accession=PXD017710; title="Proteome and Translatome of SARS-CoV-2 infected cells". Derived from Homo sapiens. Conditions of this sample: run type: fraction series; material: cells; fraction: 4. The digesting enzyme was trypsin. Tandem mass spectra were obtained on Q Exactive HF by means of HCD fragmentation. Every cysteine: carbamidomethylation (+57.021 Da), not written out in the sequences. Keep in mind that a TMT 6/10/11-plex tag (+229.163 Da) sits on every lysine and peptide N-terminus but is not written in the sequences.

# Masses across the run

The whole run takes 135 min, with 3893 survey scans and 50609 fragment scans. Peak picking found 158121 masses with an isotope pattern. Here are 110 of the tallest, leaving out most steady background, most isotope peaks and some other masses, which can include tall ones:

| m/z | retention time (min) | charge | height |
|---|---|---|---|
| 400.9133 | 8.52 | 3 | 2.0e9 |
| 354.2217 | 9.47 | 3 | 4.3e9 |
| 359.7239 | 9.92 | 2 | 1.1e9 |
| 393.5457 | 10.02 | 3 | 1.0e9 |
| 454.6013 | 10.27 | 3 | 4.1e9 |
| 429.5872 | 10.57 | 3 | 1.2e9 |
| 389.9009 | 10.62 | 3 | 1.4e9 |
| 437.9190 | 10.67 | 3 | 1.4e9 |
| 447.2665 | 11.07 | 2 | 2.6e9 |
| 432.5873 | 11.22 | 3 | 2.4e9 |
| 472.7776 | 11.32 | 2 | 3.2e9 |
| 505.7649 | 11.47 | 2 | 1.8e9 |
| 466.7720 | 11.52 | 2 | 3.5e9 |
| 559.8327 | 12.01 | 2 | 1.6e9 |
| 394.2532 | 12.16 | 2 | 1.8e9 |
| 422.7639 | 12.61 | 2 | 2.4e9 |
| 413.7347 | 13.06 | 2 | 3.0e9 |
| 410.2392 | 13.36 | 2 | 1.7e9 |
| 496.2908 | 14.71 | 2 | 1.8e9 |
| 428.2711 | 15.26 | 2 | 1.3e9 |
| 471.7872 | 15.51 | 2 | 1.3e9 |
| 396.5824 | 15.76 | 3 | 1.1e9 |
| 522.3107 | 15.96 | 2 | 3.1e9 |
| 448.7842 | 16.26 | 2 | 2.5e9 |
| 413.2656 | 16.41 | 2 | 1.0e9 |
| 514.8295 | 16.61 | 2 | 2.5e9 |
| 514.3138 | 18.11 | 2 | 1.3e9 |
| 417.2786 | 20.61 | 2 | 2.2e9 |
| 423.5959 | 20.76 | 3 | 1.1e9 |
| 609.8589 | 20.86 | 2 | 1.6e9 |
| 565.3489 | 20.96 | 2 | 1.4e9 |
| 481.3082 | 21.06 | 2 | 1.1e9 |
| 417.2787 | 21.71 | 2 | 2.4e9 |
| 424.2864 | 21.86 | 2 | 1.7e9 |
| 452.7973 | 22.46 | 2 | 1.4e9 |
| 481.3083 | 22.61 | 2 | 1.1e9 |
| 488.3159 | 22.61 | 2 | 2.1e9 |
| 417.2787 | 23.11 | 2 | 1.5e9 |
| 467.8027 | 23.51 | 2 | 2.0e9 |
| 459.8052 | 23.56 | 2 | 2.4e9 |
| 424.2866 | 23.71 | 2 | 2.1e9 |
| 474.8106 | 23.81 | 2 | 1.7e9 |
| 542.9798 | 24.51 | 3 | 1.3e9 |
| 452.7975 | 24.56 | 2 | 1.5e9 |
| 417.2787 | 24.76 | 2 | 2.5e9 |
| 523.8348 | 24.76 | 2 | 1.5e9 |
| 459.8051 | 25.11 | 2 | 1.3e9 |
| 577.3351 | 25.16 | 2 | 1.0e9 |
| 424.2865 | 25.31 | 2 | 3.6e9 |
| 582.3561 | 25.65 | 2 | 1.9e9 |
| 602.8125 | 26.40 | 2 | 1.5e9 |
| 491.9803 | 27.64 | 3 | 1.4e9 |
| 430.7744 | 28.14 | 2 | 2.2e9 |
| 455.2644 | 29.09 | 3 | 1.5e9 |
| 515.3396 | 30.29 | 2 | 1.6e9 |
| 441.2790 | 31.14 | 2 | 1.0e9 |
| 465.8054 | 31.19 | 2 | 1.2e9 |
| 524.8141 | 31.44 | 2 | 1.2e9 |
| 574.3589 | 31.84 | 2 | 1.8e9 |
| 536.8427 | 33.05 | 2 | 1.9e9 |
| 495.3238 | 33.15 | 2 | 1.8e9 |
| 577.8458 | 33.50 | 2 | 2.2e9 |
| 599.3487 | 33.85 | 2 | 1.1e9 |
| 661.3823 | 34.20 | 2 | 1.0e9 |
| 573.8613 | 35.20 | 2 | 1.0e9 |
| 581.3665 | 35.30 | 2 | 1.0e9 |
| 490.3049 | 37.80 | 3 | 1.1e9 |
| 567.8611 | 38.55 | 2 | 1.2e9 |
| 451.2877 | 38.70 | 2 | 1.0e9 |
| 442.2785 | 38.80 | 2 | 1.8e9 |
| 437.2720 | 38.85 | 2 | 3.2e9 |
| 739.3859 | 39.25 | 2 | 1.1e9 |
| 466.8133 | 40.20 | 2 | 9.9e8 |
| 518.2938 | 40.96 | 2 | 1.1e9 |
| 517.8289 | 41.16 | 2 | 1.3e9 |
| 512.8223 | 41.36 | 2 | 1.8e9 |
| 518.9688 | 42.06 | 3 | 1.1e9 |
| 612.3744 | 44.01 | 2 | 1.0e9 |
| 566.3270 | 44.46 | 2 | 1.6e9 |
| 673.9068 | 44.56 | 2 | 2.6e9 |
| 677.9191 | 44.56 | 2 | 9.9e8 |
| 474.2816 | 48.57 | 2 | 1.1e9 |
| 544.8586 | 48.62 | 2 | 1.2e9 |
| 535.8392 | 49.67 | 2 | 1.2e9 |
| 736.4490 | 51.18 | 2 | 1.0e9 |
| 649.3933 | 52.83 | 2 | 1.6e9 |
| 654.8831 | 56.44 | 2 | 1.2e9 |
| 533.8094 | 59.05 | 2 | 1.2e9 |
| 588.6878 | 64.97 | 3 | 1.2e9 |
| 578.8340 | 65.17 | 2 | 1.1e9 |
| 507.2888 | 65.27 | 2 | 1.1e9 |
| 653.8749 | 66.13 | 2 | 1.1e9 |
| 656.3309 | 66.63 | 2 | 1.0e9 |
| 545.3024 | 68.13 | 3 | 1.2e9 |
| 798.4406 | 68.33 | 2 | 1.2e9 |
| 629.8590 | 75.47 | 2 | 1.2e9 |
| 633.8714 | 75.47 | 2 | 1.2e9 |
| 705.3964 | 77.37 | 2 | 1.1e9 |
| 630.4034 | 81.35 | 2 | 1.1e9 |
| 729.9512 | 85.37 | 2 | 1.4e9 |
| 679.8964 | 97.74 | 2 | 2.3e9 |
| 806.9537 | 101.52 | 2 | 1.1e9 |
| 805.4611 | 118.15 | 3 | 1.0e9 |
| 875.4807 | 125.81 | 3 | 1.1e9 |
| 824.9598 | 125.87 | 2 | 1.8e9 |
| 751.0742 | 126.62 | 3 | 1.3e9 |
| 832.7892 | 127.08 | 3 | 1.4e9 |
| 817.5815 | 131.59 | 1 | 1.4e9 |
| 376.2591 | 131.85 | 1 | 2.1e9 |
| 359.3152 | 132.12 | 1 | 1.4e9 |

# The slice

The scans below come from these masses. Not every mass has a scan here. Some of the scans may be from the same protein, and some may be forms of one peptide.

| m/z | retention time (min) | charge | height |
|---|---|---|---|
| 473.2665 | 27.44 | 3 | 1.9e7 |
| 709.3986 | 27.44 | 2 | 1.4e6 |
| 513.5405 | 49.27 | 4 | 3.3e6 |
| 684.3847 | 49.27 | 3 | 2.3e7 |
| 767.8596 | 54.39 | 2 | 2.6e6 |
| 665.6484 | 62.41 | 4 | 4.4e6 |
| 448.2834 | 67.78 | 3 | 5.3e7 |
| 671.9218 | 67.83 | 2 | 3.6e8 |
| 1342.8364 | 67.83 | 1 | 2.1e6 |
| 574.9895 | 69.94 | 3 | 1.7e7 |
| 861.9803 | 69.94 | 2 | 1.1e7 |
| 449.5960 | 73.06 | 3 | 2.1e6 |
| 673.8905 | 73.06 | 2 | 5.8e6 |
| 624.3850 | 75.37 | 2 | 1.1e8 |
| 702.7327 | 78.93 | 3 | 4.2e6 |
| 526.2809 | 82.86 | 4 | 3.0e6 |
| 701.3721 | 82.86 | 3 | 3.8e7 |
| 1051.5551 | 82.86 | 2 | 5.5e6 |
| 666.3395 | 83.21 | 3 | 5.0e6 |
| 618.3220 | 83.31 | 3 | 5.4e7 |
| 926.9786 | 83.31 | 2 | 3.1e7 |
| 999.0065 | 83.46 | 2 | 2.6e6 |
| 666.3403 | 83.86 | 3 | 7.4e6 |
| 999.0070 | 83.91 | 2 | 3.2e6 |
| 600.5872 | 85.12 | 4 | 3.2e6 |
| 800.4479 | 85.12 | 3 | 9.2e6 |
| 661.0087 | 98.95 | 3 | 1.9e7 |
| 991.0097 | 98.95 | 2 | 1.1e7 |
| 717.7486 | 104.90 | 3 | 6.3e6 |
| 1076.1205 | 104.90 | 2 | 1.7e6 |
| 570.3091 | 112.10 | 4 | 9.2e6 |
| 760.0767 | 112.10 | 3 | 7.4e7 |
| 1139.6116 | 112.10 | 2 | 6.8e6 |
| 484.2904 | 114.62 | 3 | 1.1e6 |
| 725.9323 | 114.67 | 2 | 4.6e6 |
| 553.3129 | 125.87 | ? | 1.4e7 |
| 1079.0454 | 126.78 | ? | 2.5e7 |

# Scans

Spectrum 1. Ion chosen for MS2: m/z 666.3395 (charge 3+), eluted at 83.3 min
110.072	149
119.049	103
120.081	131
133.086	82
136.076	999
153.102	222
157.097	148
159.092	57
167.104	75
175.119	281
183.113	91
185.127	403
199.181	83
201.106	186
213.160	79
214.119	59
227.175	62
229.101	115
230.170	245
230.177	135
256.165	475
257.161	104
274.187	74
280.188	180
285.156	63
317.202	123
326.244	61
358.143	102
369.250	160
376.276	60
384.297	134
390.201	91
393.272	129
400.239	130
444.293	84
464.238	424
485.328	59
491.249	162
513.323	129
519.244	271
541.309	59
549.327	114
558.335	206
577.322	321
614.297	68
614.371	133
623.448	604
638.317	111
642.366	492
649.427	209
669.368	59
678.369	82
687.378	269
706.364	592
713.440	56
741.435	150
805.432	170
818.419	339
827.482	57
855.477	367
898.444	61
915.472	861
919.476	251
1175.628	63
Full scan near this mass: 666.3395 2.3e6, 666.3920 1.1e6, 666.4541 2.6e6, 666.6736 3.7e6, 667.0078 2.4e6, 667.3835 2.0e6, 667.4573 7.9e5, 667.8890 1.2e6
Matches:
1. SM(ox)LEVNYPMENGIVR - very strong
Identified fragments: [(136.076, "Imm-Y"), (175.119, "y1"), (201.106, "int PM-CO"), (213.160, "int IV"), (214.119, "int VN"), (229.101, "int PM"), (230.170, "tag ion"), (257.161, "y2-NH3"), (274.187, "y2"), (285.156, "int NGI"), (317.202, "b1"), (358.143, "int PME"), (400.239, "b2-CH4SO"), (444.293, "y4"), (464.238, "b2"), (513.323, "b3-CH4SO"), (541.309, "y5-NH3"), (549.327, "a3"), (558.335, "y5"), (577.322, "b3"), (642.366, "b4-CH4SO"), (669.368, "y6-H2O"), (678.369, "a4"), (687.378, "y6"), (706.364, "b4"), (741.435, "b5-CH4SO"), (805.432, "b5"), (818.419, "y7"), (855.477, "b6-CH4SO"), (898.444, "y8-NH3"), (915.472, "y8"), (919.476, "b6")]

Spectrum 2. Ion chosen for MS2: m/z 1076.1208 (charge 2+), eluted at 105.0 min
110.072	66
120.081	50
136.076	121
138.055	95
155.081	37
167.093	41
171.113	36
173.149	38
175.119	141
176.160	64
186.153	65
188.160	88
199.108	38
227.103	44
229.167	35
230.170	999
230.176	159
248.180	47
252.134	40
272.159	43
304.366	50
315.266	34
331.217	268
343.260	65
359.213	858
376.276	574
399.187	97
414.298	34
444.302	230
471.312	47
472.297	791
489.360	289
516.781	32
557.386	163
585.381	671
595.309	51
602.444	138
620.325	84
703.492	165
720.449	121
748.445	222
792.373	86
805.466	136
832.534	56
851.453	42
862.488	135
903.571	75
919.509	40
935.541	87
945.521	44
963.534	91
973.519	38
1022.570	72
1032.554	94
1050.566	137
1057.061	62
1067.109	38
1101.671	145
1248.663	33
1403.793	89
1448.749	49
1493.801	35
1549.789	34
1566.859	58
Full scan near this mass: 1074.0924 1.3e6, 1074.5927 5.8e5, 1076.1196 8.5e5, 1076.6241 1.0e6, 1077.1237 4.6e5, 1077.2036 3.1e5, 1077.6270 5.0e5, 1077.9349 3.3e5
Matches:
1. ELLYGGTSPTAETILK - very strong
Identified fragments: [(136.076, "Imm-Y"), (171.113, "int PT-CO"), (199.108, "int PT"), (230.170, "tag ion"), (331.217, "a1"), (359.213, "b1"), (376.276, "y1"), (399.187, "int PTAE"), (444.302, "a2"), (472.297, "b2"), (489.360, "y2"), (557.386, "a3"), (585.381, "b3"), (602.444, "y3"), (703.492, "y4"), (720.449, "a4"), (748.445, "b4"), (805.466, "b5"), (832.534, "y5"), (862.488, "b6"), (903.571, "y6"), (935.541, "a7"), (945.521, "b7-H2O"), (963.534, "b7"), (1022.570, "a8"), (1032.554, "b8-H2O"), (1050.566, "b8"), (1067.109, "prec-H2O(2+)"), (1101.671, "y8"), (1248.663, "b10"), (1403.793, "y12"), (1448.749, "b12"), (1549.789, "b13"), (1566.859, "y13")]

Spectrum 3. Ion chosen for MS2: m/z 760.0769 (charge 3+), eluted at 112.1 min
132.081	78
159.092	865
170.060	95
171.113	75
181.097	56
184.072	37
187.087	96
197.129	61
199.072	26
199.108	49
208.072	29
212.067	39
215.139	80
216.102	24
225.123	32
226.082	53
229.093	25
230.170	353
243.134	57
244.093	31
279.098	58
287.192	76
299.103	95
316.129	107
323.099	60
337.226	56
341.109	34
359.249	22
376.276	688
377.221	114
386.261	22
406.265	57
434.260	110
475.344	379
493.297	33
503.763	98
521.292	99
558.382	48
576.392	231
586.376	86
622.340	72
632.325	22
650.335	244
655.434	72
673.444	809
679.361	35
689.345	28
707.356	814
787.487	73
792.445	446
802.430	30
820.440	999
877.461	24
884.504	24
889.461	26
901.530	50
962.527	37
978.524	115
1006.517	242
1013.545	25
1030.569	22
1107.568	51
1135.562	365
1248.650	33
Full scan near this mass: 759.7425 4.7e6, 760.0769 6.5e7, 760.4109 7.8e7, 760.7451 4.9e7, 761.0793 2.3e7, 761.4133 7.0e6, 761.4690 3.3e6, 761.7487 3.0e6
Matches:
1. GFSEGLWEIENNPTVK - very strong
Identified fragments: [(159.092, "Imm-W"), (171.113, "int GL"), (181.097, "int PT-H2O"), (199.108, "int PT"), (215.139, "int EI-CO"), (225.123, "int EI-H2O"), (226.082, "int EN-H2O"), (229.093, "int NN"), (230.170, "tag ion"), (243.134, "int EI"), (244.093, "int EN"), (287.192, "b1"), (316.129, "int WE"), (337.226, "y4(2+)"), (359.249, "y1-NH3"), (376.276, "y1"), (406.265, "a2"), (434.260, "b2"), (475.344, "y2"), (493.297, "a3"), (521.292, "b3"), (558.382, "y3-H2O"), (576.392, "y3"), (622.340, "a4"), (632.325, "b4-H2O"), (650.335, "b4"), (655.434, "y4-H2O"), (673.444, "y4"), (679.361, "a5"), (689.345, "b5-H2O"), (707.356, "b5"), (787.487, "y5"), (792.445, "a6"), (802.430, "b6-H2O"), (820.440, "b6"), (884.504, "y6-NH3"), (901.530, "y6"), (978.524, "a7"), (1006.517, "b7"), (1013.545, "y7-NH3"), (1030.569, "y7"), (1107.568, "a8"), (1135.562, "b8"), (1248.650, "b9")]

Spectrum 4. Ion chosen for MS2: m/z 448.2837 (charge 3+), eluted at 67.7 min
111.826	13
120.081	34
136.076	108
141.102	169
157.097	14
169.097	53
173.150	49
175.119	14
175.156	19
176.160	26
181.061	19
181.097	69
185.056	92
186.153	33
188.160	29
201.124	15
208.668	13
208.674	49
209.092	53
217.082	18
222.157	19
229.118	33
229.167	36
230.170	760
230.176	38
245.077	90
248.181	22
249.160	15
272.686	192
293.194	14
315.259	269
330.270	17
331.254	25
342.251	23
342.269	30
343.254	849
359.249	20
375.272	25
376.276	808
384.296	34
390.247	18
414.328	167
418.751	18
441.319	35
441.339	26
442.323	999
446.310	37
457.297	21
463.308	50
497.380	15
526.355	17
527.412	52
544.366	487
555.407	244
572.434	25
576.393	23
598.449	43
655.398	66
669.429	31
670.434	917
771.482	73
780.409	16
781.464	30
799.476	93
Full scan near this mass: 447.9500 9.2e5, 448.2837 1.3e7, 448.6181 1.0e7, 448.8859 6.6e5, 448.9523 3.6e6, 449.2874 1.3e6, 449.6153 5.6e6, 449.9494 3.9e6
Matches:
1. LVIDEPAK - very strong
Identified fragments: [(141.102, "int PA-CO"), (169.097, "int PA"), (201.124, "int ID-CO"), (217.082, "int DE-CO"), (229.118, "int ID"), (230.170, "tag ion"), (245.077, "int DE"), (272.686, "y3(2+)"), (315.259, "a1"), (343.254, "b1"), (359.249, "y1-NH3"), (376.276, "y1"), (414.328, "a2"), (442.323, "b2"), (526.355, "y3-H2O"), (527.412, "a3"), (544.366, "y3"), (555.407, "b3"), (655.398, "y4-H2O"), (670.434, "b4"), (771.482, "a5"), (781.464, "b5-H2O"), (799.476, "b5")]

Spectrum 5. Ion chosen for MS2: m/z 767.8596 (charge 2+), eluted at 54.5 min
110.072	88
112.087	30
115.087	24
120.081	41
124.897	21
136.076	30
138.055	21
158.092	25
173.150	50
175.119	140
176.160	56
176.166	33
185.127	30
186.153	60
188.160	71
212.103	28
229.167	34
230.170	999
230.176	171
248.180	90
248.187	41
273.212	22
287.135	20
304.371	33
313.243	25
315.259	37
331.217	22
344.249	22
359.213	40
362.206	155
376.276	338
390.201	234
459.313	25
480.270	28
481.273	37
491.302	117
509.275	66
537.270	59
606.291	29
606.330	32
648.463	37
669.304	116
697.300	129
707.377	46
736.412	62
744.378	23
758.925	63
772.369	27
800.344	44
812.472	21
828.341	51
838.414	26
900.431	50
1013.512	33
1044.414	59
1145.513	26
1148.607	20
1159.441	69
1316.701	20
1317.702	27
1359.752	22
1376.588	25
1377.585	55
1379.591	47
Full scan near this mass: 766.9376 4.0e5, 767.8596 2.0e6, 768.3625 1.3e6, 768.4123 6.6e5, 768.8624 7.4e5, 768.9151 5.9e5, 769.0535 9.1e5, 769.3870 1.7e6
Matches:
1. CFCMTDDK - very strong
Identified fragments: [(120.081, "Imm-F"), (230.170, "tag ion"), (362.206, "a1"), (376.276, "y1"), (390.201, "b1"), (491.302, "y2"), (509.275, "a2"), (537.270, "b2"), (606.330, "y3"), (669.304, "a3"), (697.300, "b3"), (707.377, "y4"), (800.344, "a4"), (828.341, "b4"), (838.414, "y5"), (1044.414, "b6"), (1145.513, "y7"), (1159.441, "b7")]

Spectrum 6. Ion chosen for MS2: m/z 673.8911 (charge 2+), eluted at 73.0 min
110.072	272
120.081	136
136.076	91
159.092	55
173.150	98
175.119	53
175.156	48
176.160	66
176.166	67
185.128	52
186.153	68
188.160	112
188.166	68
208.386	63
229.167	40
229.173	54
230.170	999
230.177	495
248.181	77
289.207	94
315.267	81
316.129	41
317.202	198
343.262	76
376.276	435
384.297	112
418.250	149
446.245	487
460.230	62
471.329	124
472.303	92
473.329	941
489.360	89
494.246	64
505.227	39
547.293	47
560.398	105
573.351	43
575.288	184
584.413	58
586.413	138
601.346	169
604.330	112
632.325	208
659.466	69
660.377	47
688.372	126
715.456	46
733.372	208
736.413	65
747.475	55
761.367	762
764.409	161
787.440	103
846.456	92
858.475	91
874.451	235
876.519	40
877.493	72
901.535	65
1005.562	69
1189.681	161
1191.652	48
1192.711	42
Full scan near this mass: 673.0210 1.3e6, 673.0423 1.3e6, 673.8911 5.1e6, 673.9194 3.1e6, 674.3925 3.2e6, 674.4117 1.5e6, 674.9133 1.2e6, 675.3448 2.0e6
Matches:
1. SEWELPK - very strong
Identified fragments: [(159.092, "Imm-W"), (230.170, "tag ion"), (289.207, "a1"), (316.129, "int EW"), (317.202, "b1"), (376.276, "y1"), (418.250, "a2"), (446.245, "b2"), (473.329, "y2"), (586.413, "y3"), (604.330, "a3"), (632.325, "b3"), (715.456, "y4"), (733.372, "a4"), (761.367, "b4"), (846.456, "a5"), (874.451, "b5"), (901.535, "y5")]
Another precursor seems to contribute: TDEIVALK, 2+, precursor 673.92. Ions: y2 489.360, y3 560.398, b3 575.288, y4 659.466, b4 688.372, b5 787.440, b6 858.475

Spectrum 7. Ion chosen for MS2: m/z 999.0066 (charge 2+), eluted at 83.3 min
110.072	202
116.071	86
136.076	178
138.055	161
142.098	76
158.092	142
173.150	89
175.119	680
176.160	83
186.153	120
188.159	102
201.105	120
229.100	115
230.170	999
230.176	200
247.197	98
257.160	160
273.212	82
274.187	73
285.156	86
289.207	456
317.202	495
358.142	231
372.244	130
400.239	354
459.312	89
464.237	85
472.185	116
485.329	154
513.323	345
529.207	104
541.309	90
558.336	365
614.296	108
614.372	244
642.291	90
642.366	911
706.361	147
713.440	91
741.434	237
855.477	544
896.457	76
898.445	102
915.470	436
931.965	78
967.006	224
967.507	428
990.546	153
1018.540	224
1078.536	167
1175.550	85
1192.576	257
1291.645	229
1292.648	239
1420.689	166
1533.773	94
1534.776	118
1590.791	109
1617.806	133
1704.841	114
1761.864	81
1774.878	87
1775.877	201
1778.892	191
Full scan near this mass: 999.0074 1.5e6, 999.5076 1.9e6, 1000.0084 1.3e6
Same neutral mass as scan 1, in a different charge state and at about the same time. Recurring here: that scan's b1, b2, b4, y1, y2, y5 and y8.
Matches:
1. SM(ox)LEVNYPMENGIVR - very strong
Identified fragments: [(136.076, "Imm-Y"), (158.092, "y1-NH3"), (175.119, "y1"), (230.170, "tag ion"), (257.160, "y2-NH3"), (274.187, "y2"), (285.156, "int NGI"), (289.207, "a1"), (317.202, "b1"), (358.142, "int PME"), (400.239, "b2-CH4SO"), (464.237, "b2"), (472.185, "int PMEN"), (513.323, "b3-CH4SO"), (529.207, "int PMENG"), (541.309, "y5-NH3"), (558.336, "y5"), (642.291, "int PMENGI"), (642.366, "b4-CH4SO"), (706.361, "b4"), (741.434, "b5-CH4SO"), (855.477, "b6-CH4SO"), (898.445, "y8-NH3"), (915.470, "y8"), (967.006, "prec-CH4SO(2+)"), (967.507, "prec-CH4SO(2+) isotope"), (1018.540, "b7-CH4SO"), (1078.536, "y9"), (1175.550, "y10-NH3"), (1192.576, "y10"), (1291.645, "y11"), (1292.648, "y11 isotope"), (1420.689, "y12"), (1533.773, "y13"), (1534.776, "y13 isotope")]

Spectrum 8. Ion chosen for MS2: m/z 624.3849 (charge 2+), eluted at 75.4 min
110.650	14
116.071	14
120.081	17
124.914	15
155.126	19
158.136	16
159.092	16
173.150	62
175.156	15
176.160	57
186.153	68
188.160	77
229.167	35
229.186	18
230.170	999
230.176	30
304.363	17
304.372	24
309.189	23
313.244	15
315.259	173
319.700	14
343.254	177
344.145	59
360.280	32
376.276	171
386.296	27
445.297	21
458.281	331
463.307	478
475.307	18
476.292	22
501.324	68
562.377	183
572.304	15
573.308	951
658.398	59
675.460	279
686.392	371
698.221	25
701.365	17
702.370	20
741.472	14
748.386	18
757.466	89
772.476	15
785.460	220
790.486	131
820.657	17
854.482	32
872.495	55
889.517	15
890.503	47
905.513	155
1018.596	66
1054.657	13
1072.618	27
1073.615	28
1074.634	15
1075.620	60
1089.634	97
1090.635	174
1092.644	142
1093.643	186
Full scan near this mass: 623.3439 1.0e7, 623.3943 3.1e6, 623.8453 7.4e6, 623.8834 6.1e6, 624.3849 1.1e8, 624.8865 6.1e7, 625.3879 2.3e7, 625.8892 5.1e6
Matches:
1. LDDLVSK - very strong
Identified fragments: [(230.170, "tag ion"), (315.259, "a1"), (343.254, "b1"), (344.145, "int DDL"), (376.276, "y1"), (445.297, "y2-H2O"), (458.281, "b2"), (463.307, "y2"), (562.377, "y3"), (573.308, "b3"), (658.398, "a4"), (675.460, "y4"), (686.392, "b4"), (757.466, "a5"), (772.476, "y5-H2O"), (785.460, "b5"), (790.486, "y5"), (854.482, "b6-H2O"), (872.495, "b6"), (905.513, "y6")]

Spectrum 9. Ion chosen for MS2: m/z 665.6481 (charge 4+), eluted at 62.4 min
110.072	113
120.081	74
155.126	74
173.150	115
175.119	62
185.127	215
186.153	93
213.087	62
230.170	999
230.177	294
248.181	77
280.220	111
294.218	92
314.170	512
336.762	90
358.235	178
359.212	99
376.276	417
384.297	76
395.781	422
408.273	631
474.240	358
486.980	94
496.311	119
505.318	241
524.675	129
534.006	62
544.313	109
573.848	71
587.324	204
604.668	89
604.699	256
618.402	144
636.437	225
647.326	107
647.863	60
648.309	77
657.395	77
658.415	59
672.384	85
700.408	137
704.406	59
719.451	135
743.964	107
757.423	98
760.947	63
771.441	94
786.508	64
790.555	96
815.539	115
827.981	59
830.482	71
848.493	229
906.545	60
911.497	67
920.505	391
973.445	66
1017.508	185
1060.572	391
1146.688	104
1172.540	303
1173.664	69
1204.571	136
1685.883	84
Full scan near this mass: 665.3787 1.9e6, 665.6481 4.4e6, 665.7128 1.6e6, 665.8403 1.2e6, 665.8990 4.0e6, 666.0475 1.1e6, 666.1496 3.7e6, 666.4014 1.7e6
Matches:
1. KIDQEGKIPDETLEK - very strong
Identified fragments: [(230.170, "tag ion"), (294.218, "b1(2+)"), (376.276, "y1"), (408.273, "b3(2+)"), (496.311, "b7(3+)"), (505.318, "y2"), (534.006, "b8(3+)"), (604.699, "b10(3+)"), (618.402, "y3"), (672.384, "int QEGK"), (719.451, "y4"), (743.964, "b7(2+)"), (815.539, "b3"), (830.482, "y5-H2O"), (848.493, "y5"), (906.545, "b10(2+)"), (1060.572, "y7"), (1173.664, "y8")]

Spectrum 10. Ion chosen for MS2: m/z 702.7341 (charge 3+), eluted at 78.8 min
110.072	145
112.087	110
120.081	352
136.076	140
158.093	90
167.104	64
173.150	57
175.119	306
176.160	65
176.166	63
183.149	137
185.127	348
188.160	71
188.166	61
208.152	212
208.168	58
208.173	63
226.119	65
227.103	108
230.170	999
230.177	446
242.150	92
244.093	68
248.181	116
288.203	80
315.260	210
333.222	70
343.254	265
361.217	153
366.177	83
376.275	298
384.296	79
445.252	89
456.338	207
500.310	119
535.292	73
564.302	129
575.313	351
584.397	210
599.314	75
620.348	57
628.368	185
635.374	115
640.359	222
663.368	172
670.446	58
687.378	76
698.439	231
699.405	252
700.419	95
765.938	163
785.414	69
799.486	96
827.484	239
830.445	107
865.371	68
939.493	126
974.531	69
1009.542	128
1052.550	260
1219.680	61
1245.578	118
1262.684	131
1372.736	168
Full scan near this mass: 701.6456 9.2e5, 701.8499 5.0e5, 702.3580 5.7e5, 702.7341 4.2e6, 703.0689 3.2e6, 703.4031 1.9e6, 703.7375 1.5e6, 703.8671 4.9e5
Matches:
1. ILQNEPLPERLEVNGR - very strong
Identified fragments: [(112.087, "Imm-R-NH3"), (158.093, "y1-NH3"), (175.119, "y1"), (230.170, "tag ion"), (315.260, "a1"), (343.254, "b1"), (445.252, "y4"), (456.338, "b2"), (535.292, "y9(2+)"), (584.397, "b3"), (640.359, "y11(2+)"), (670.446, "a4"), (687.378, "y6"), (698.439, "b4"), (799.486, "a5"), (827.484, "b5"), (1052.550, "y9-NH3"), (1262.684, "y11-NH3")]

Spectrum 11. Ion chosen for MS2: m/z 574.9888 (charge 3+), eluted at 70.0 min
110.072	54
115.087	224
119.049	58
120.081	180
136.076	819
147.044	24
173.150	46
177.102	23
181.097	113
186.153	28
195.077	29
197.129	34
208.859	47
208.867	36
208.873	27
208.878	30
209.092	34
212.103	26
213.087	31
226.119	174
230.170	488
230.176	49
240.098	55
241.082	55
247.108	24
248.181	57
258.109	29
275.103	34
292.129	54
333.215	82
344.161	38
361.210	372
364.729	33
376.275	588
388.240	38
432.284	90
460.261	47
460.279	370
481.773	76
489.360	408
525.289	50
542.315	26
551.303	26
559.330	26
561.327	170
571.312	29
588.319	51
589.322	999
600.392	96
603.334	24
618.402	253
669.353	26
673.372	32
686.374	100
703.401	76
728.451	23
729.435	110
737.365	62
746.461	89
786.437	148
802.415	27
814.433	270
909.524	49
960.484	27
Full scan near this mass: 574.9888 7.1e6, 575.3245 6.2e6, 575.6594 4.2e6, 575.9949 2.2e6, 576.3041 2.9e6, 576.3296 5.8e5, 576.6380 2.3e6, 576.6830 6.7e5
Matches:
1. MVEPQYQELK - very strong
Identified fragments: [(136.076, "Imm-Y"), (226.119, "int PQ"), (230.170, "tag ion"), (240.098, "int QE-H2O"), (258.109, "int QE"), (292.129, "int QY"), (333.215, "a1"), (361.210, "b1"), (364.729, "y4-H2O(2+)"), (376.275, "y1"), (432.284, "a2"), (460.279, "b2"), (489.360, "y2"), (561.327, "a3"), (571.312, "b3-H2O"), (589.322, "b3"), (600.392, "y3-H2O"), (618.402, "y3"), (686.374, "b4"), (728.451, "y4-H2O"), (729.435, "y4-NH3"), (746.461, "y4"), (786.437, "a5"), (814.433, "b5"), (909.524, "y5")]

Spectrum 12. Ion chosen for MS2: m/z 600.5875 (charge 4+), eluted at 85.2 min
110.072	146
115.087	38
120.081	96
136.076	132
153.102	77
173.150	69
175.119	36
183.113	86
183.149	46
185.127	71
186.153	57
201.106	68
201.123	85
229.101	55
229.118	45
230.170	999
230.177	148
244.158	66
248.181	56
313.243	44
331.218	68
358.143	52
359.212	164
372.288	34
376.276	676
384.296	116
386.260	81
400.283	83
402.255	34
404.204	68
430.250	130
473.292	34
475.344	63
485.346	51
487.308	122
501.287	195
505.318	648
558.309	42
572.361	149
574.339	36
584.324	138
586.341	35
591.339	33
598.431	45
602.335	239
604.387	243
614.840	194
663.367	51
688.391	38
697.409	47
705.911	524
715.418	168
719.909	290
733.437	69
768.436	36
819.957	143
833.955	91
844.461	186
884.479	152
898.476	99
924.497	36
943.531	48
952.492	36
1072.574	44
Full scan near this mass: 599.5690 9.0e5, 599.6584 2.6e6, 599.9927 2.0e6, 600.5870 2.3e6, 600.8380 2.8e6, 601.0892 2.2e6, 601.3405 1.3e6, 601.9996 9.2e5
Matches:
1. EAATLEVERPLPMEVEK - very strong
Identified fragments: [(201.106, "int PM-CO"), (201.123, "int EV-CO"), (229.101, "int PM"), (229.118, "int EV"), (230.170, "tag ion"), (244.158, "y2-H2O(2+)"), (331.218, "a1"), (358.143, "int PME"), (359.212, "b1"), (376.276, "y1"), (402.255, "a2"), (430.250, "b2"), (473.292, "a3"), (487.308, "y2-H2O"), (501.287, "b3"), (505.318, "y2"), (574.339, "a4"), (584.324, "b4-H2O"), (602.335, "b4"), (604.387, "y3"), (614.840, "b9(2+)"), (663.367, "b10(2+)"), (697.409, "b5-H2O"), (715.418, "b5"), (719.909, "b11(2+)"), (768.436, "b12(2+)"), (833.955, "b13(2+)"), (844.461, "b6"), (898.476, "b14(2+)"), (943.531, "b7"), (1072.574, "b8")]

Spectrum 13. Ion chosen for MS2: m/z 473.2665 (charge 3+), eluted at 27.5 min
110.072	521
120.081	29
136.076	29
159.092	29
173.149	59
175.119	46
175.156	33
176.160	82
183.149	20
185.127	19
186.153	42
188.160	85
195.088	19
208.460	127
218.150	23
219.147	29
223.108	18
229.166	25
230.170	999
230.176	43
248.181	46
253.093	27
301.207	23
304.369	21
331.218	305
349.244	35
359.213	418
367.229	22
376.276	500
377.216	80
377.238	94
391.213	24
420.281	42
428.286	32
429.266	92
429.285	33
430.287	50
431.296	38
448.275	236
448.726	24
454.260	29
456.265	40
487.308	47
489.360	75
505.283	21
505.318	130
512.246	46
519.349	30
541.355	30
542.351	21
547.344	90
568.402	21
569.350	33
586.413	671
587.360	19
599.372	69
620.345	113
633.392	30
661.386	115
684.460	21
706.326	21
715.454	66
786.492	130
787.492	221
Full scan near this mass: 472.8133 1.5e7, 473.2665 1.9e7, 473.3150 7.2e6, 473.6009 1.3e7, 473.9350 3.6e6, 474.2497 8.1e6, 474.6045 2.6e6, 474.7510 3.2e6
Matches:
1. FAVNHDEK - strong
Identified fragments: [(110.072, "Imm-H"), (120.081, "Imm-F"), (230.170, "tag ion"), (349.244, "a1"), (376.276, "y1"), (377.238, "b1"), (391.213, "b5-NH3(2+)"), (420.281, "a2"), (448.275, "b2"), (448.726, "b6-NH3(2+)"), (487.308, "y2-H2O"), (505.318, "y2"), (519.349, "a3"), (547.344, "b3"), (620.345, "y3"), (633.392, "a4"), (661.386, "b4")]

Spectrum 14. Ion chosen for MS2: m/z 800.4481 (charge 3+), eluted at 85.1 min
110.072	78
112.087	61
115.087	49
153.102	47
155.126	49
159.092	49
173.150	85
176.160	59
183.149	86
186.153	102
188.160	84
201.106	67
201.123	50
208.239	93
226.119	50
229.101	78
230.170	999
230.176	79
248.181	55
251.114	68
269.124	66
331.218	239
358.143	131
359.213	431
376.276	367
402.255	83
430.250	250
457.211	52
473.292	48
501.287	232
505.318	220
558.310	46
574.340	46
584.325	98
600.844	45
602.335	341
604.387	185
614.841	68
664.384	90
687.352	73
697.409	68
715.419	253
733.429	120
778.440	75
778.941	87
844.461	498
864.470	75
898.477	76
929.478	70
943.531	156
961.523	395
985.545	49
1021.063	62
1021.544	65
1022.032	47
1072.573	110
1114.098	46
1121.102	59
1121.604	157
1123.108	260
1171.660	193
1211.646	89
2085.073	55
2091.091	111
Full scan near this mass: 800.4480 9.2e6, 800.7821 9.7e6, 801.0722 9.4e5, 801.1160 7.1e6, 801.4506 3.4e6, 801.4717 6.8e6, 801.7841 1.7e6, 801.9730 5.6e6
Same neutral mass as scan 12, in a different charge state and at about the same time. Shared peaks include scan 12's b6, b7, b8, b9(2+), b14(2+), y1, y2 and y3.
Matches:
1. EAATLEVERPLPMEVEK - very strong
Identified fragments: [(112.087, "Imm-R-NH3"), (201.106, "int PM-CO"), (229.101, "int PM"), (230.170, "tag ion"), (331.218, "a1"), (358.143, "int PME"), (359.213, "b1"), (376.276, "y1"), (402.255, "a2"), (430.250, "b2"), (457.211, "int PMEV"), (473.292, "a3"), (501.287, "b3"), (505.318, "y2"), (574.340, "a4"), (584.325, "b4-H2O"), (602.335, "b4"), (604.387, "y3"), (614.841, "b9(2+)"), (664.384, "y9(2+)"), (697.409, "b5-H2O"), (715.419, "b5"), (733.429, "y4"), (778.440, "y11(2+)"), (778.941, "y11(2+) isotope"), (844.461, "b6"), (864.470, "y5"), (898.477, "b14(2+)"), (943.531, "b7"), (961.523, "y6"), (985.545, "y15(2+)"), (1021.063, "y16(2+)"), (1072.573, "b8"), (1171.660, "y8"), (1211.646, "b9-NH3")]

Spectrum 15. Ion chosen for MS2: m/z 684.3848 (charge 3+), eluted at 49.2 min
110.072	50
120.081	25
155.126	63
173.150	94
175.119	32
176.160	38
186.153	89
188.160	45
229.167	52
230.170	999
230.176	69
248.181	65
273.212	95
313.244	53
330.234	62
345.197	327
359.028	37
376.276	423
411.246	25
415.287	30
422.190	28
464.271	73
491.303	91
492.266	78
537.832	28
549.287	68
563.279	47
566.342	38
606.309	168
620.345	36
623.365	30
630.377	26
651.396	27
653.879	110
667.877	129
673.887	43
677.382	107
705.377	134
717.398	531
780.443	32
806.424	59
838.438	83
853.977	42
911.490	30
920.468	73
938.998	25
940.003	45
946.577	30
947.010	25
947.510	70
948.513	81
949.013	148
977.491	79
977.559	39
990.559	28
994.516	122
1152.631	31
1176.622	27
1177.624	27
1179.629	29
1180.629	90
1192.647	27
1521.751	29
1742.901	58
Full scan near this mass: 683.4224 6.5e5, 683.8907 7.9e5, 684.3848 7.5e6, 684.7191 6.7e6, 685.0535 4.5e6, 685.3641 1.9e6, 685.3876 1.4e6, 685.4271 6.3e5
Matches:
1. DFGGVTNGKPEDK - very strong
Identified fragments: [(120.081, "Imm-F"), (230.170, "tag ion"), (345.197, "b1"), (376.276, "y1"), (415.287, "int GK"), (464.271, "a2"), (491.303, "y2"), (492.266, "b2"), (537.832, "y5(2+)"), (549.287, "b3"), (566.342, "y6(2+)"), (606.309, "b4"), (620.345, "y3"), (623.365, "y7(2+)"), (630.377, "int TNGK"), (667.877, "b9(2+)"), (673.887, "y8(2+)"), (677.382, "a5"), (705.377, "b5"), (717.398, "y4"), (780.443, "y11(2+)"), (806.424, "b6"), (838.438, "b12(2+)"), (853.977, "y12(2+)"), (920.468, "b7"), (977.491, "b8")]

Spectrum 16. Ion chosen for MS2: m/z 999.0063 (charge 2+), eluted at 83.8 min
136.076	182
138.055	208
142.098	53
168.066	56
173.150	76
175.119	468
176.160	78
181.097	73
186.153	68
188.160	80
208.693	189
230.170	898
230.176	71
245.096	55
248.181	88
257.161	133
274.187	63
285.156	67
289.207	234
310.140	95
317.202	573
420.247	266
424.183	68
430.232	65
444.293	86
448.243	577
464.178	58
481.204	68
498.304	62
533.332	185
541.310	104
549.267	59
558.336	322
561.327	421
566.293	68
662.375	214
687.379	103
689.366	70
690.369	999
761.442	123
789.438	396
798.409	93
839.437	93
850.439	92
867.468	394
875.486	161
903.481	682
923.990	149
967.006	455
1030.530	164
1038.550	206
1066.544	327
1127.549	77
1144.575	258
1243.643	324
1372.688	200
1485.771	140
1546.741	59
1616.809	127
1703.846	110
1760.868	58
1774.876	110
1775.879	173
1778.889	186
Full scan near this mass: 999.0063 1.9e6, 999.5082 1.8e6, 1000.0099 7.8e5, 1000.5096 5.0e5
Same precursor as scan 7. A modification may sit on another residue here, which would move the fragments between the two sites. Recurring here: scan 7's b1, y1, y2 and y5.
Matches:
1. SMLEVNYPM(ox)ENGIVR - very strong
Identified fragments: [(136.076, "Imm-Y"), (175.119, "y1"), (230.170, "tag ion"), (245.096, "int PM(ox)"), (257.161, "y2-NH3"), (274.187, "y2"), (285.156, "int NGI"), (289.207, "a1"), (317.202, "b1"), (420.247, "a2"), (430.232, "b2-H2O"), (444.293, "y4"), (448.243, "b2"), (533.332, "a3"), (541.310, "y5-NH3"), (558.336, "y5"), (561.327, "b3"), (662.375, "a4"), (687.379, "y6"), (690.369, "b4"), (761.442, "a5"), (789.438, "b5"), (867.468, "y8-CH4SO"), (875.486, "a6"), (903.481, "b6"), (967.006, "prec-CH4SO(2+)"), (1030.530, "y9-CH4SO"), (1038.550, "a7"), (1066.544, "b7"), (1144.575, "y10-CH4SO"), (1243.643, "y11-CH4SO"), (1372.688, "y12-CH4SO"), (1485.771, "y13-CH4SO"), (1546.741, "b12-CH4SO"), (1616.809, "y14-CH4SO")]

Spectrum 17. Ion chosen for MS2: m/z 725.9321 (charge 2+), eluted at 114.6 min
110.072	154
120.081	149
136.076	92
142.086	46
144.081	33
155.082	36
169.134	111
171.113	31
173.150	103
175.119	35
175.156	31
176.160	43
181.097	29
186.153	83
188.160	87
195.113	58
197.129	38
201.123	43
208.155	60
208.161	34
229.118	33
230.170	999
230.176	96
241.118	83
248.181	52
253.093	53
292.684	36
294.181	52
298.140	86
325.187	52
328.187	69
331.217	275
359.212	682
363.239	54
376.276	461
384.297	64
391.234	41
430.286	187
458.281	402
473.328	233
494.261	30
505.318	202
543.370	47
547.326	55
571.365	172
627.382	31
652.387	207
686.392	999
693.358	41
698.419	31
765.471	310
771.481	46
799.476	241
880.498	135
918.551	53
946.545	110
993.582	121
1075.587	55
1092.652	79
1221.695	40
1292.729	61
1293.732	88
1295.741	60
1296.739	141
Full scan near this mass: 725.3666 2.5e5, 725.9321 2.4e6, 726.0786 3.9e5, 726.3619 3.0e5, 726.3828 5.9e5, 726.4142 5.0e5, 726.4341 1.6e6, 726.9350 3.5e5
Matches:
1. EVLDLFEK - very strong
Identified fragments: [(120.081, "Imm-F"), (201.123, "int LD-CO"), (229.118, "int LD"), (230.170, "tag ion"), (328.187, "int VLD"), (331.217, "a1"), (359.212, "b1"), (376.276, "y1"), (430.286, "a2"), (458.281, "b2"), (505.318, "y2"), (543.370, "a3"), (571.365, "b3"), (652.387, "y3"), (686.392, "b4"), (765.471, "y4"), (771.481, "a5"), (799.476, "b5"), (880.498, "y5"), (918.551, "a6"), (946.545, "b6"), (993.582, "y6"), (1075.587, "b7"), (1092.652, "y7")]

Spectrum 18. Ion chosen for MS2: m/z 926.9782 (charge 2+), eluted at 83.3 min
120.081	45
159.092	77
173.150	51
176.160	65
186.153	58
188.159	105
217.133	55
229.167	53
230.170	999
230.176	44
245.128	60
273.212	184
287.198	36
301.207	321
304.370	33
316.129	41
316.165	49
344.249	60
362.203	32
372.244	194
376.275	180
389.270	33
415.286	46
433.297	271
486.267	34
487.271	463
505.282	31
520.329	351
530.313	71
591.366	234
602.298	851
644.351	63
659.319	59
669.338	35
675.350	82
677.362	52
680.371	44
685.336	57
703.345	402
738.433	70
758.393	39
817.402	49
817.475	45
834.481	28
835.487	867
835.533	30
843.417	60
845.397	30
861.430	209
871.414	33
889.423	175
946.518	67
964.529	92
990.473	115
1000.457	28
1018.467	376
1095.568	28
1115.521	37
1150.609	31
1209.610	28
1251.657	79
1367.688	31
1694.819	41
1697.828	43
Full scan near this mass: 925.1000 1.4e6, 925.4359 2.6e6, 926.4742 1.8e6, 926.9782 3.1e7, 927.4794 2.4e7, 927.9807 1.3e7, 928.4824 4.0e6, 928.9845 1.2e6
Matches:
1. AADDTWEPFASGK - very strong
Identified fragments: [(120.081, "Imm-F"), (159.092, "Imm-W"), (217.133, "int PF-CO"), (230.170, "tag ion"), (245.128, "int PF"), (273.212, "a1"), (301.207, "b1"), (316.129, "int WE"), (316.165, "int PFA"), (344.249, "a2"), (372.244, "b2"), (376.275, "y1"), (415.286, "y2-H2O"), (433.297, "y2"), (487.271, "b3"), (520.329, "y3"), (591.366, "y4"), (602.298, "b4"), (675.350, "a5"), (685.336, "b5-H2O"), (703.345, "b5"), (738.433, "y5"), (817.475, "y6-H2O"), (835.487, "y6"), (861.430, "a6"), (871.414, "b6-H2O"), (889.423, "b6"), (946.518, "y7-H2O"), (964.529, "y7"), (990.473, "a7"), (1000.457, "b7-H2O"), (1018.467, "b7"), (1115.521, "b8"), (1150.609, "y8"), (1251.657, "y9")]

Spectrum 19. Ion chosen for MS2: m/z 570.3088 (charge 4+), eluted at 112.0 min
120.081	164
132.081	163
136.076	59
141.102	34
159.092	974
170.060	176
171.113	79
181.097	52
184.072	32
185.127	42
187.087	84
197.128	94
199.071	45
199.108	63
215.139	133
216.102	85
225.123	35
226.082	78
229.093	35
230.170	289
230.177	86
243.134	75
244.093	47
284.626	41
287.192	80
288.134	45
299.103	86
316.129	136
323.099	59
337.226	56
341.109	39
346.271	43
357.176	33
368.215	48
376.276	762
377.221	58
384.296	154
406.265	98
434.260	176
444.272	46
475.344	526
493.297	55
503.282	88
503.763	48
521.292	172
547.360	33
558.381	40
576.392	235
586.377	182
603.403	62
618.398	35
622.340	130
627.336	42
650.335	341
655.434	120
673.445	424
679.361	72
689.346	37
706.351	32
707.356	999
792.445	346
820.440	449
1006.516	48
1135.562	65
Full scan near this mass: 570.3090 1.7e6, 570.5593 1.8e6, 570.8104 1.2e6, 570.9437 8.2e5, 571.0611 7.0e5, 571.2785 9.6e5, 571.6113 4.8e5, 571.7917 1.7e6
Same neutral mass as scan 3, in a different charge state and at about the same time. Shared peaks include that scan's b6, b7, b8, y1, y2, y3, y4 and y4(2+).
Matches:
1. GFSEGLWEIENNPTVK - very strong
Identified fragments: [(120.081, "Imm-F"), (159.092, "Imm-W"), (171.113, "int GL"), (181.097, "int PT-H2O"), (199.108, "int PT"), (215.139, "int EI-CO"), (225.123, "int EI-H2O"), (226.082, "int EN-H2O"), (229.093, "int NN"), (230.170, "tag ion"), (243.134, "int EI"), (244.093, "int EN"), (287.192, "b1"), (288.134, "int WE-CO"), (316.129, "int WE"), (337.226, "y4(2+)"), (357.176, "int IEN"), (376.276, "y1"), (406.265, "a2"), (434.260, "b2"), (475.344, "y2"), (493.297, "a3"), (503.282, "b3-H2O"), (521.292, "b3"), (558.381, "y3-H2O"), (576.392, "y3"), (622.340, "a4"), (650.335, "b4"), (655.434, "y4-H2O"), (673.445, "y4"), (679.361, "a5"), (689.346, "b5-H2O"), (707.356, "b5"), (792.445, "a6"), (820.440, "b6"), (1006.516, "b7"), (1135.562, "b8")]

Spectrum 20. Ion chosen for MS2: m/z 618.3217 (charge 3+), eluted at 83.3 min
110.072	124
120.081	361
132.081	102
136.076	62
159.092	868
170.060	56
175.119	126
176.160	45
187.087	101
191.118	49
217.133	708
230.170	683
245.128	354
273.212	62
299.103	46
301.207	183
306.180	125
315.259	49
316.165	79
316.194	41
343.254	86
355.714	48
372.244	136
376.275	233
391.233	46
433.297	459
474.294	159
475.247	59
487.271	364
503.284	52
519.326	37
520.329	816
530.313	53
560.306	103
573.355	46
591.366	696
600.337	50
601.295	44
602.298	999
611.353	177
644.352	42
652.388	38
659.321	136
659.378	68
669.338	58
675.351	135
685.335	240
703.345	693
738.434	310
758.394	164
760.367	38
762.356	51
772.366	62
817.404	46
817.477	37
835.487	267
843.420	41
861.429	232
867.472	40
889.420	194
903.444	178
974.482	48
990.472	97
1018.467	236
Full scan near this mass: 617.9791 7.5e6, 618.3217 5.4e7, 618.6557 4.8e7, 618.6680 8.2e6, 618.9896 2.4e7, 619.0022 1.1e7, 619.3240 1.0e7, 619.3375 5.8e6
The same neutral mass as scan 18, at another charge and at about the same time. Shared peaks include that scan's b6, b7, y1, y2, y3, y4, y5 and y6.
Matches:
1. AADDTWEPFASGK - very strong
Identified fragments: [(120.081, "Imm-F"), (159.092, "Imm-W"), (217.133, "int PF-CO"), (230.170, "tag ion"), (245.128, "int PF"), (273.212, "a1"), (301.207, "b1"), (316.165, "int PFA"), (372.244, "b2"), (376.275, "y1"), (433.297, "y2"), (487.271, "b3"), (520.329, "y3"), (573.355, "y4-H2O"), (591.366, "y4"), (602.298, "b4"), (675.351, "a5"), (685.335, "b5-H2O"), (703.345, "b5"), (738.434, "y5"), (817.477, "y6-H2O"), (835.487, "y6"), (861.429, "a6"), (889.420, "b6"), (990.472, "a7"), (1018.467, "b7")]

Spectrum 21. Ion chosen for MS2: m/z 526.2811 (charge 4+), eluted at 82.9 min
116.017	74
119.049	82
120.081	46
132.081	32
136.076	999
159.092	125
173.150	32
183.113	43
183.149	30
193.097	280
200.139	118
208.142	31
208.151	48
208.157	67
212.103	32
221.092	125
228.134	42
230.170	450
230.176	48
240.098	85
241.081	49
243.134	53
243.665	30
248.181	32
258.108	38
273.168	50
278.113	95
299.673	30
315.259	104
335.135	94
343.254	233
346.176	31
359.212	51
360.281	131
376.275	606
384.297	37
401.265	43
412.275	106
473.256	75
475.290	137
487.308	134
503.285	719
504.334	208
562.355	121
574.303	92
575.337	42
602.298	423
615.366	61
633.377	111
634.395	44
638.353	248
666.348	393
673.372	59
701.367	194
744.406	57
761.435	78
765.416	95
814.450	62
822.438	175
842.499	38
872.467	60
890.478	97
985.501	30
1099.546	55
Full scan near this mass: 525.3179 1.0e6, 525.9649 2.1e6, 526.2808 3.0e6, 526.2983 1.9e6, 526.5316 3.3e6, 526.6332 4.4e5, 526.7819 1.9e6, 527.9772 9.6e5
Matches:
1. LCYVGYNIEQEQK - very strong
Identified fragments: [(136.076, "Imm-Y"), (193.097, "int GY-CO"), (200.139, "int NI-CO"), (221.092, "int GY"), (228.134, "int NI"), (230.170, "tag ion"), (240.098, "int EQ-H2O"), (243.134, "int IE"), (258.108, "int EQ"), (278.113, "int YN"), (315.259, "a1"), (335.135, "int GYN"), (343.254, "b1"), (376.275, "y1"), (475.290, "a2"), (487.308, "y2-NH3"), (503.285, "b2"), (504.334, "y2"), (615.366, "y3-H2O"), (633.377, "y3"), (638.353, "a3"), (666.348, "b3"), (701.367, "prec(3+)"), (744.406, "y4-NH3"), (761.435, "y4"), (765.416, "b4"), (822.438, "b5"), (872.467, "y5-H2O"), (890.478, "y5"), (985.501, "b6"), (1099.546, "b7")]

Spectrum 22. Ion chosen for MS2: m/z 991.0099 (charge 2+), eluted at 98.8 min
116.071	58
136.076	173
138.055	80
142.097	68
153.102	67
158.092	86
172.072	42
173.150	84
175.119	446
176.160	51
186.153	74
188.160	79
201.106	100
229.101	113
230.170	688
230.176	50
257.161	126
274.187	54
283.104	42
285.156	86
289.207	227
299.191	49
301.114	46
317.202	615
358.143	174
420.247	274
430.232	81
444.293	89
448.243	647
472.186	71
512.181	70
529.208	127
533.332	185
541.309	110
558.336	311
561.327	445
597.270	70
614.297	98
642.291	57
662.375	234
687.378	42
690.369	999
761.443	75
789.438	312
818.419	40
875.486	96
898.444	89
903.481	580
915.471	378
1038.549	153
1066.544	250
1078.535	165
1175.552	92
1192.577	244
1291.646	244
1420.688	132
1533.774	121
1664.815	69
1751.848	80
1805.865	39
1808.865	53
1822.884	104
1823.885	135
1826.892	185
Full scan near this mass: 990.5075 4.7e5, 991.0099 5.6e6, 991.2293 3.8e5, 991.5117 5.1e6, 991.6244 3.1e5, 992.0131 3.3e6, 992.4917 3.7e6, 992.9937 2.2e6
Against scan 1, the neutral mass is about 15.99 Da lighter. Shared peaks include scan 1's b1, y1, y2, y4, y5, y6, y7 and y8. Shifted by that mass: scan 1's b2 to 448.243, b3 to 561.327, b4 to 690.369, b5 to 789.438, b6 to 903.481.
Matches:
1. SMLEVNYPMENGIVR - very strong
Identified fragments: [(136.076, "Imm-Y"), (158.092, "y1-NH3"), (172.072, "int NG"), (175.119, "y1"), (201.106, "int PM-CO"), (229.101, "int PM"), (230.170, "tag ion"), (257.161, "y2-NH3"), (274.187, "y2"), (283.104, "int ENG-H2O"), (285.156, "int NGI"), (289.207, "a1"), (301.114, "int ENG"), (317.202, "b1"), (358.143, "int PME"), (420.247, "a2"), (430.232, "b2-H2O"), (444.293, "y4"), (448.243, "b2"), (472.186, "int PMEN"), (529.208, "int PMENG"), (533.332, "a3"), (541.309, "y5-NH3"), (558.336, "y5"), (561.327, "b3"), (642.291, "int PMENGI"), (662.375, "a4"), (687.378, "y6"), (690.369, "b4"), (761.443, "a5"), (789.438, "b5"), (818.419, "y7"), (875.486, "a6"), (898.444, "y8-NH3"), (903.481, "b6"), (915.471, "y8"), (1038.549, "a7"), (1066.544, "b7"), (1078.535, "y9"), (1175.552, "y10-NH3"), (1192.577, "y10"), (1291.646, "y11"), (1420.688, "y12"), (1533.774, "y13"), (1664.815, "y14")]

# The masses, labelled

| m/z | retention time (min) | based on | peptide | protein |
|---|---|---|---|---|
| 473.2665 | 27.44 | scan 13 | FAVNHDEK | ARHGAP12 |
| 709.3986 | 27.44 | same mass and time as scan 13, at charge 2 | FAVNHDEK | ARHGAP12 |
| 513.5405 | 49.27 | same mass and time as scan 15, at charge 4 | DFGGVTNGKPEDK | ACAD9 |
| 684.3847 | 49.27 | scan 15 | DFGGVTNGKPEDK | ACAD9 |
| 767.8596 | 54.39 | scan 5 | CFCMTDDK | ANK3 (or a close relative) |
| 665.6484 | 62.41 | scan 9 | KIDQEGKIPDETLEK | ACAD9 |
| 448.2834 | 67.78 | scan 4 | LVIDEPAK | HDGF |
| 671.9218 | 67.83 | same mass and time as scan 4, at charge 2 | LVIDEPAK | HDGF |
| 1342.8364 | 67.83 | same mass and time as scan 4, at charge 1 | LVIDEPAK | HDGF |
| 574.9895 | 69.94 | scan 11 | MVEPQYQELK | PIR |
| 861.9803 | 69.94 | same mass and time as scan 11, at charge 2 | MVEPQYQELK | PIR |
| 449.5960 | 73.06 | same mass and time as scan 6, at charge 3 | SEWELPK | ARHGAP12 |
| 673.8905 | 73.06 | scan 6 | SEWELPK | ARHGAP12 |
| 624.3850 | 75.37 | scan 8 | LDDLVSK | YKT6 |
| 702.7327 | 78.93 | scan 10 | ILQNEPLPERLEVNGR | STAU1 |
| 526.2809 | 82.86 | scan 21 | LCYVGYNIEQEQK | ACTR2 |
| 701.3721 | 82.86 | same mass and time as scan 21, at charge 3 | LCYVGYNIEQEQK | ACTR2 |
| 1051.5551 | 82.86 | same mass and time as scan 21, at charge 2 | LCYVGYNIEQEQK | ACTR2 |
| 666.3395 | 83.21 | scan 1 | SM(ox)LEVNYPMENGIVR | ACTR2 |
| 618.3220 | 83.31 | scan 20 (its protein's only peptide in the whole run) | AADDTWEPFASGK | TTR (rests on one peptide) |
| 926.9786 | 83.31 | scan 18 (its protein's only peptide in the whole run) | AADDTWEPFASGK | TTR (rests on one peptide) |
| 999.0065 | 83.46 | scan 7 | SM(ox)LEVNYPMENGIVR | ACTR2 |
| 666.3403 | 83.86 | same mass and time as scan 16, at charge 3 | SMLEVNYPM(ox)ENGIVR | ACTR2 |
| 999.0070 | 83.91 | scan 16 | SMLEVNYPM(ox)ENGIVR | ACTR2 |
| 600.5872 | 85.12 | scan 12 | EAATLEVERPLPMEVEK | HDGF |
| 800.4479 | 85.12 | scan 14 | EAATLEVERPLPMEVEK | HDGF |
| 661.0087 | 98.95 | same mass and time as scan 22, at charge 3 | SMLEVNYPMENGIVR | ACTR2 |
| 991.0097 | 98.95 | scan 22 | SMLEVNYPMENGIVR | ACTR2 |
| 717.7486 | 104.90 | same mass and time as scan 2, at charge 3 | ELLYGGTSPTAETILK | STAU1 |
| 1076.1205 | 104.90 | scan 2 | ELLYGGTSPTAETILK | STAU1 |
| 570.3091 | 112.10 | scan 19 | GFSEGLWEIENNPTVK | HDGF |
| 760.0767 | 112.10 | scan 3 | GFSEGLWEIENNPTVK | HDGF |
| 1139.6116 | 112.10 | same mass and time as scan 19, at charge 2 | GFSEGLWEIENNPTVK | HDGF |
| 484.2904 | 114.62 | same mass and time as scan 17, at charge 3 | EVLDLFEK | DIAPH2 |
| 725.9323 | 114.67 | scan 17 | EVLDLFEK | DIAPH2 |
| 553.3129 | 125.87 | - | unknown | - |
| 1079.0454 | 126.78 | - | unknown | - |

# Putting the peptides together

- Scans 1, 7, 16, 21 and 22: 2 peptides of Actin-related protein 2 (ACTR2, P61160). These scans cover residues 66-80 and 220-232 of its 394 residues.
- Scans 2 and 10: 2 peptides of Double-stranded RNA-binding protein Staufen homolog 1 (STAU1, O95793). These scans cover residues 159-174 and 458-473 of its 577 residues.
- Scans 3, 4, 12, 14 and 19: 3 peptides of Hepatoma-derived growth factor (HDGF, P51858). These scans cover residues 81-96, 139-146 and 181-197 of its 240 residues.
- Scans 6 and 13: 2 peptides of Rho GTPase-activating protein 12 (ARHGAP12, Q8IWW6). These scans cover residues 384-390 and 705-712 of its 846 residues.
- Scans 9 and 15: 2 peptides of Complex I assembly factor ACAD9, mitochondrial (ACAD9, Q9H845). These scans cover residues 86-100 and 250-262 of its 621 residues.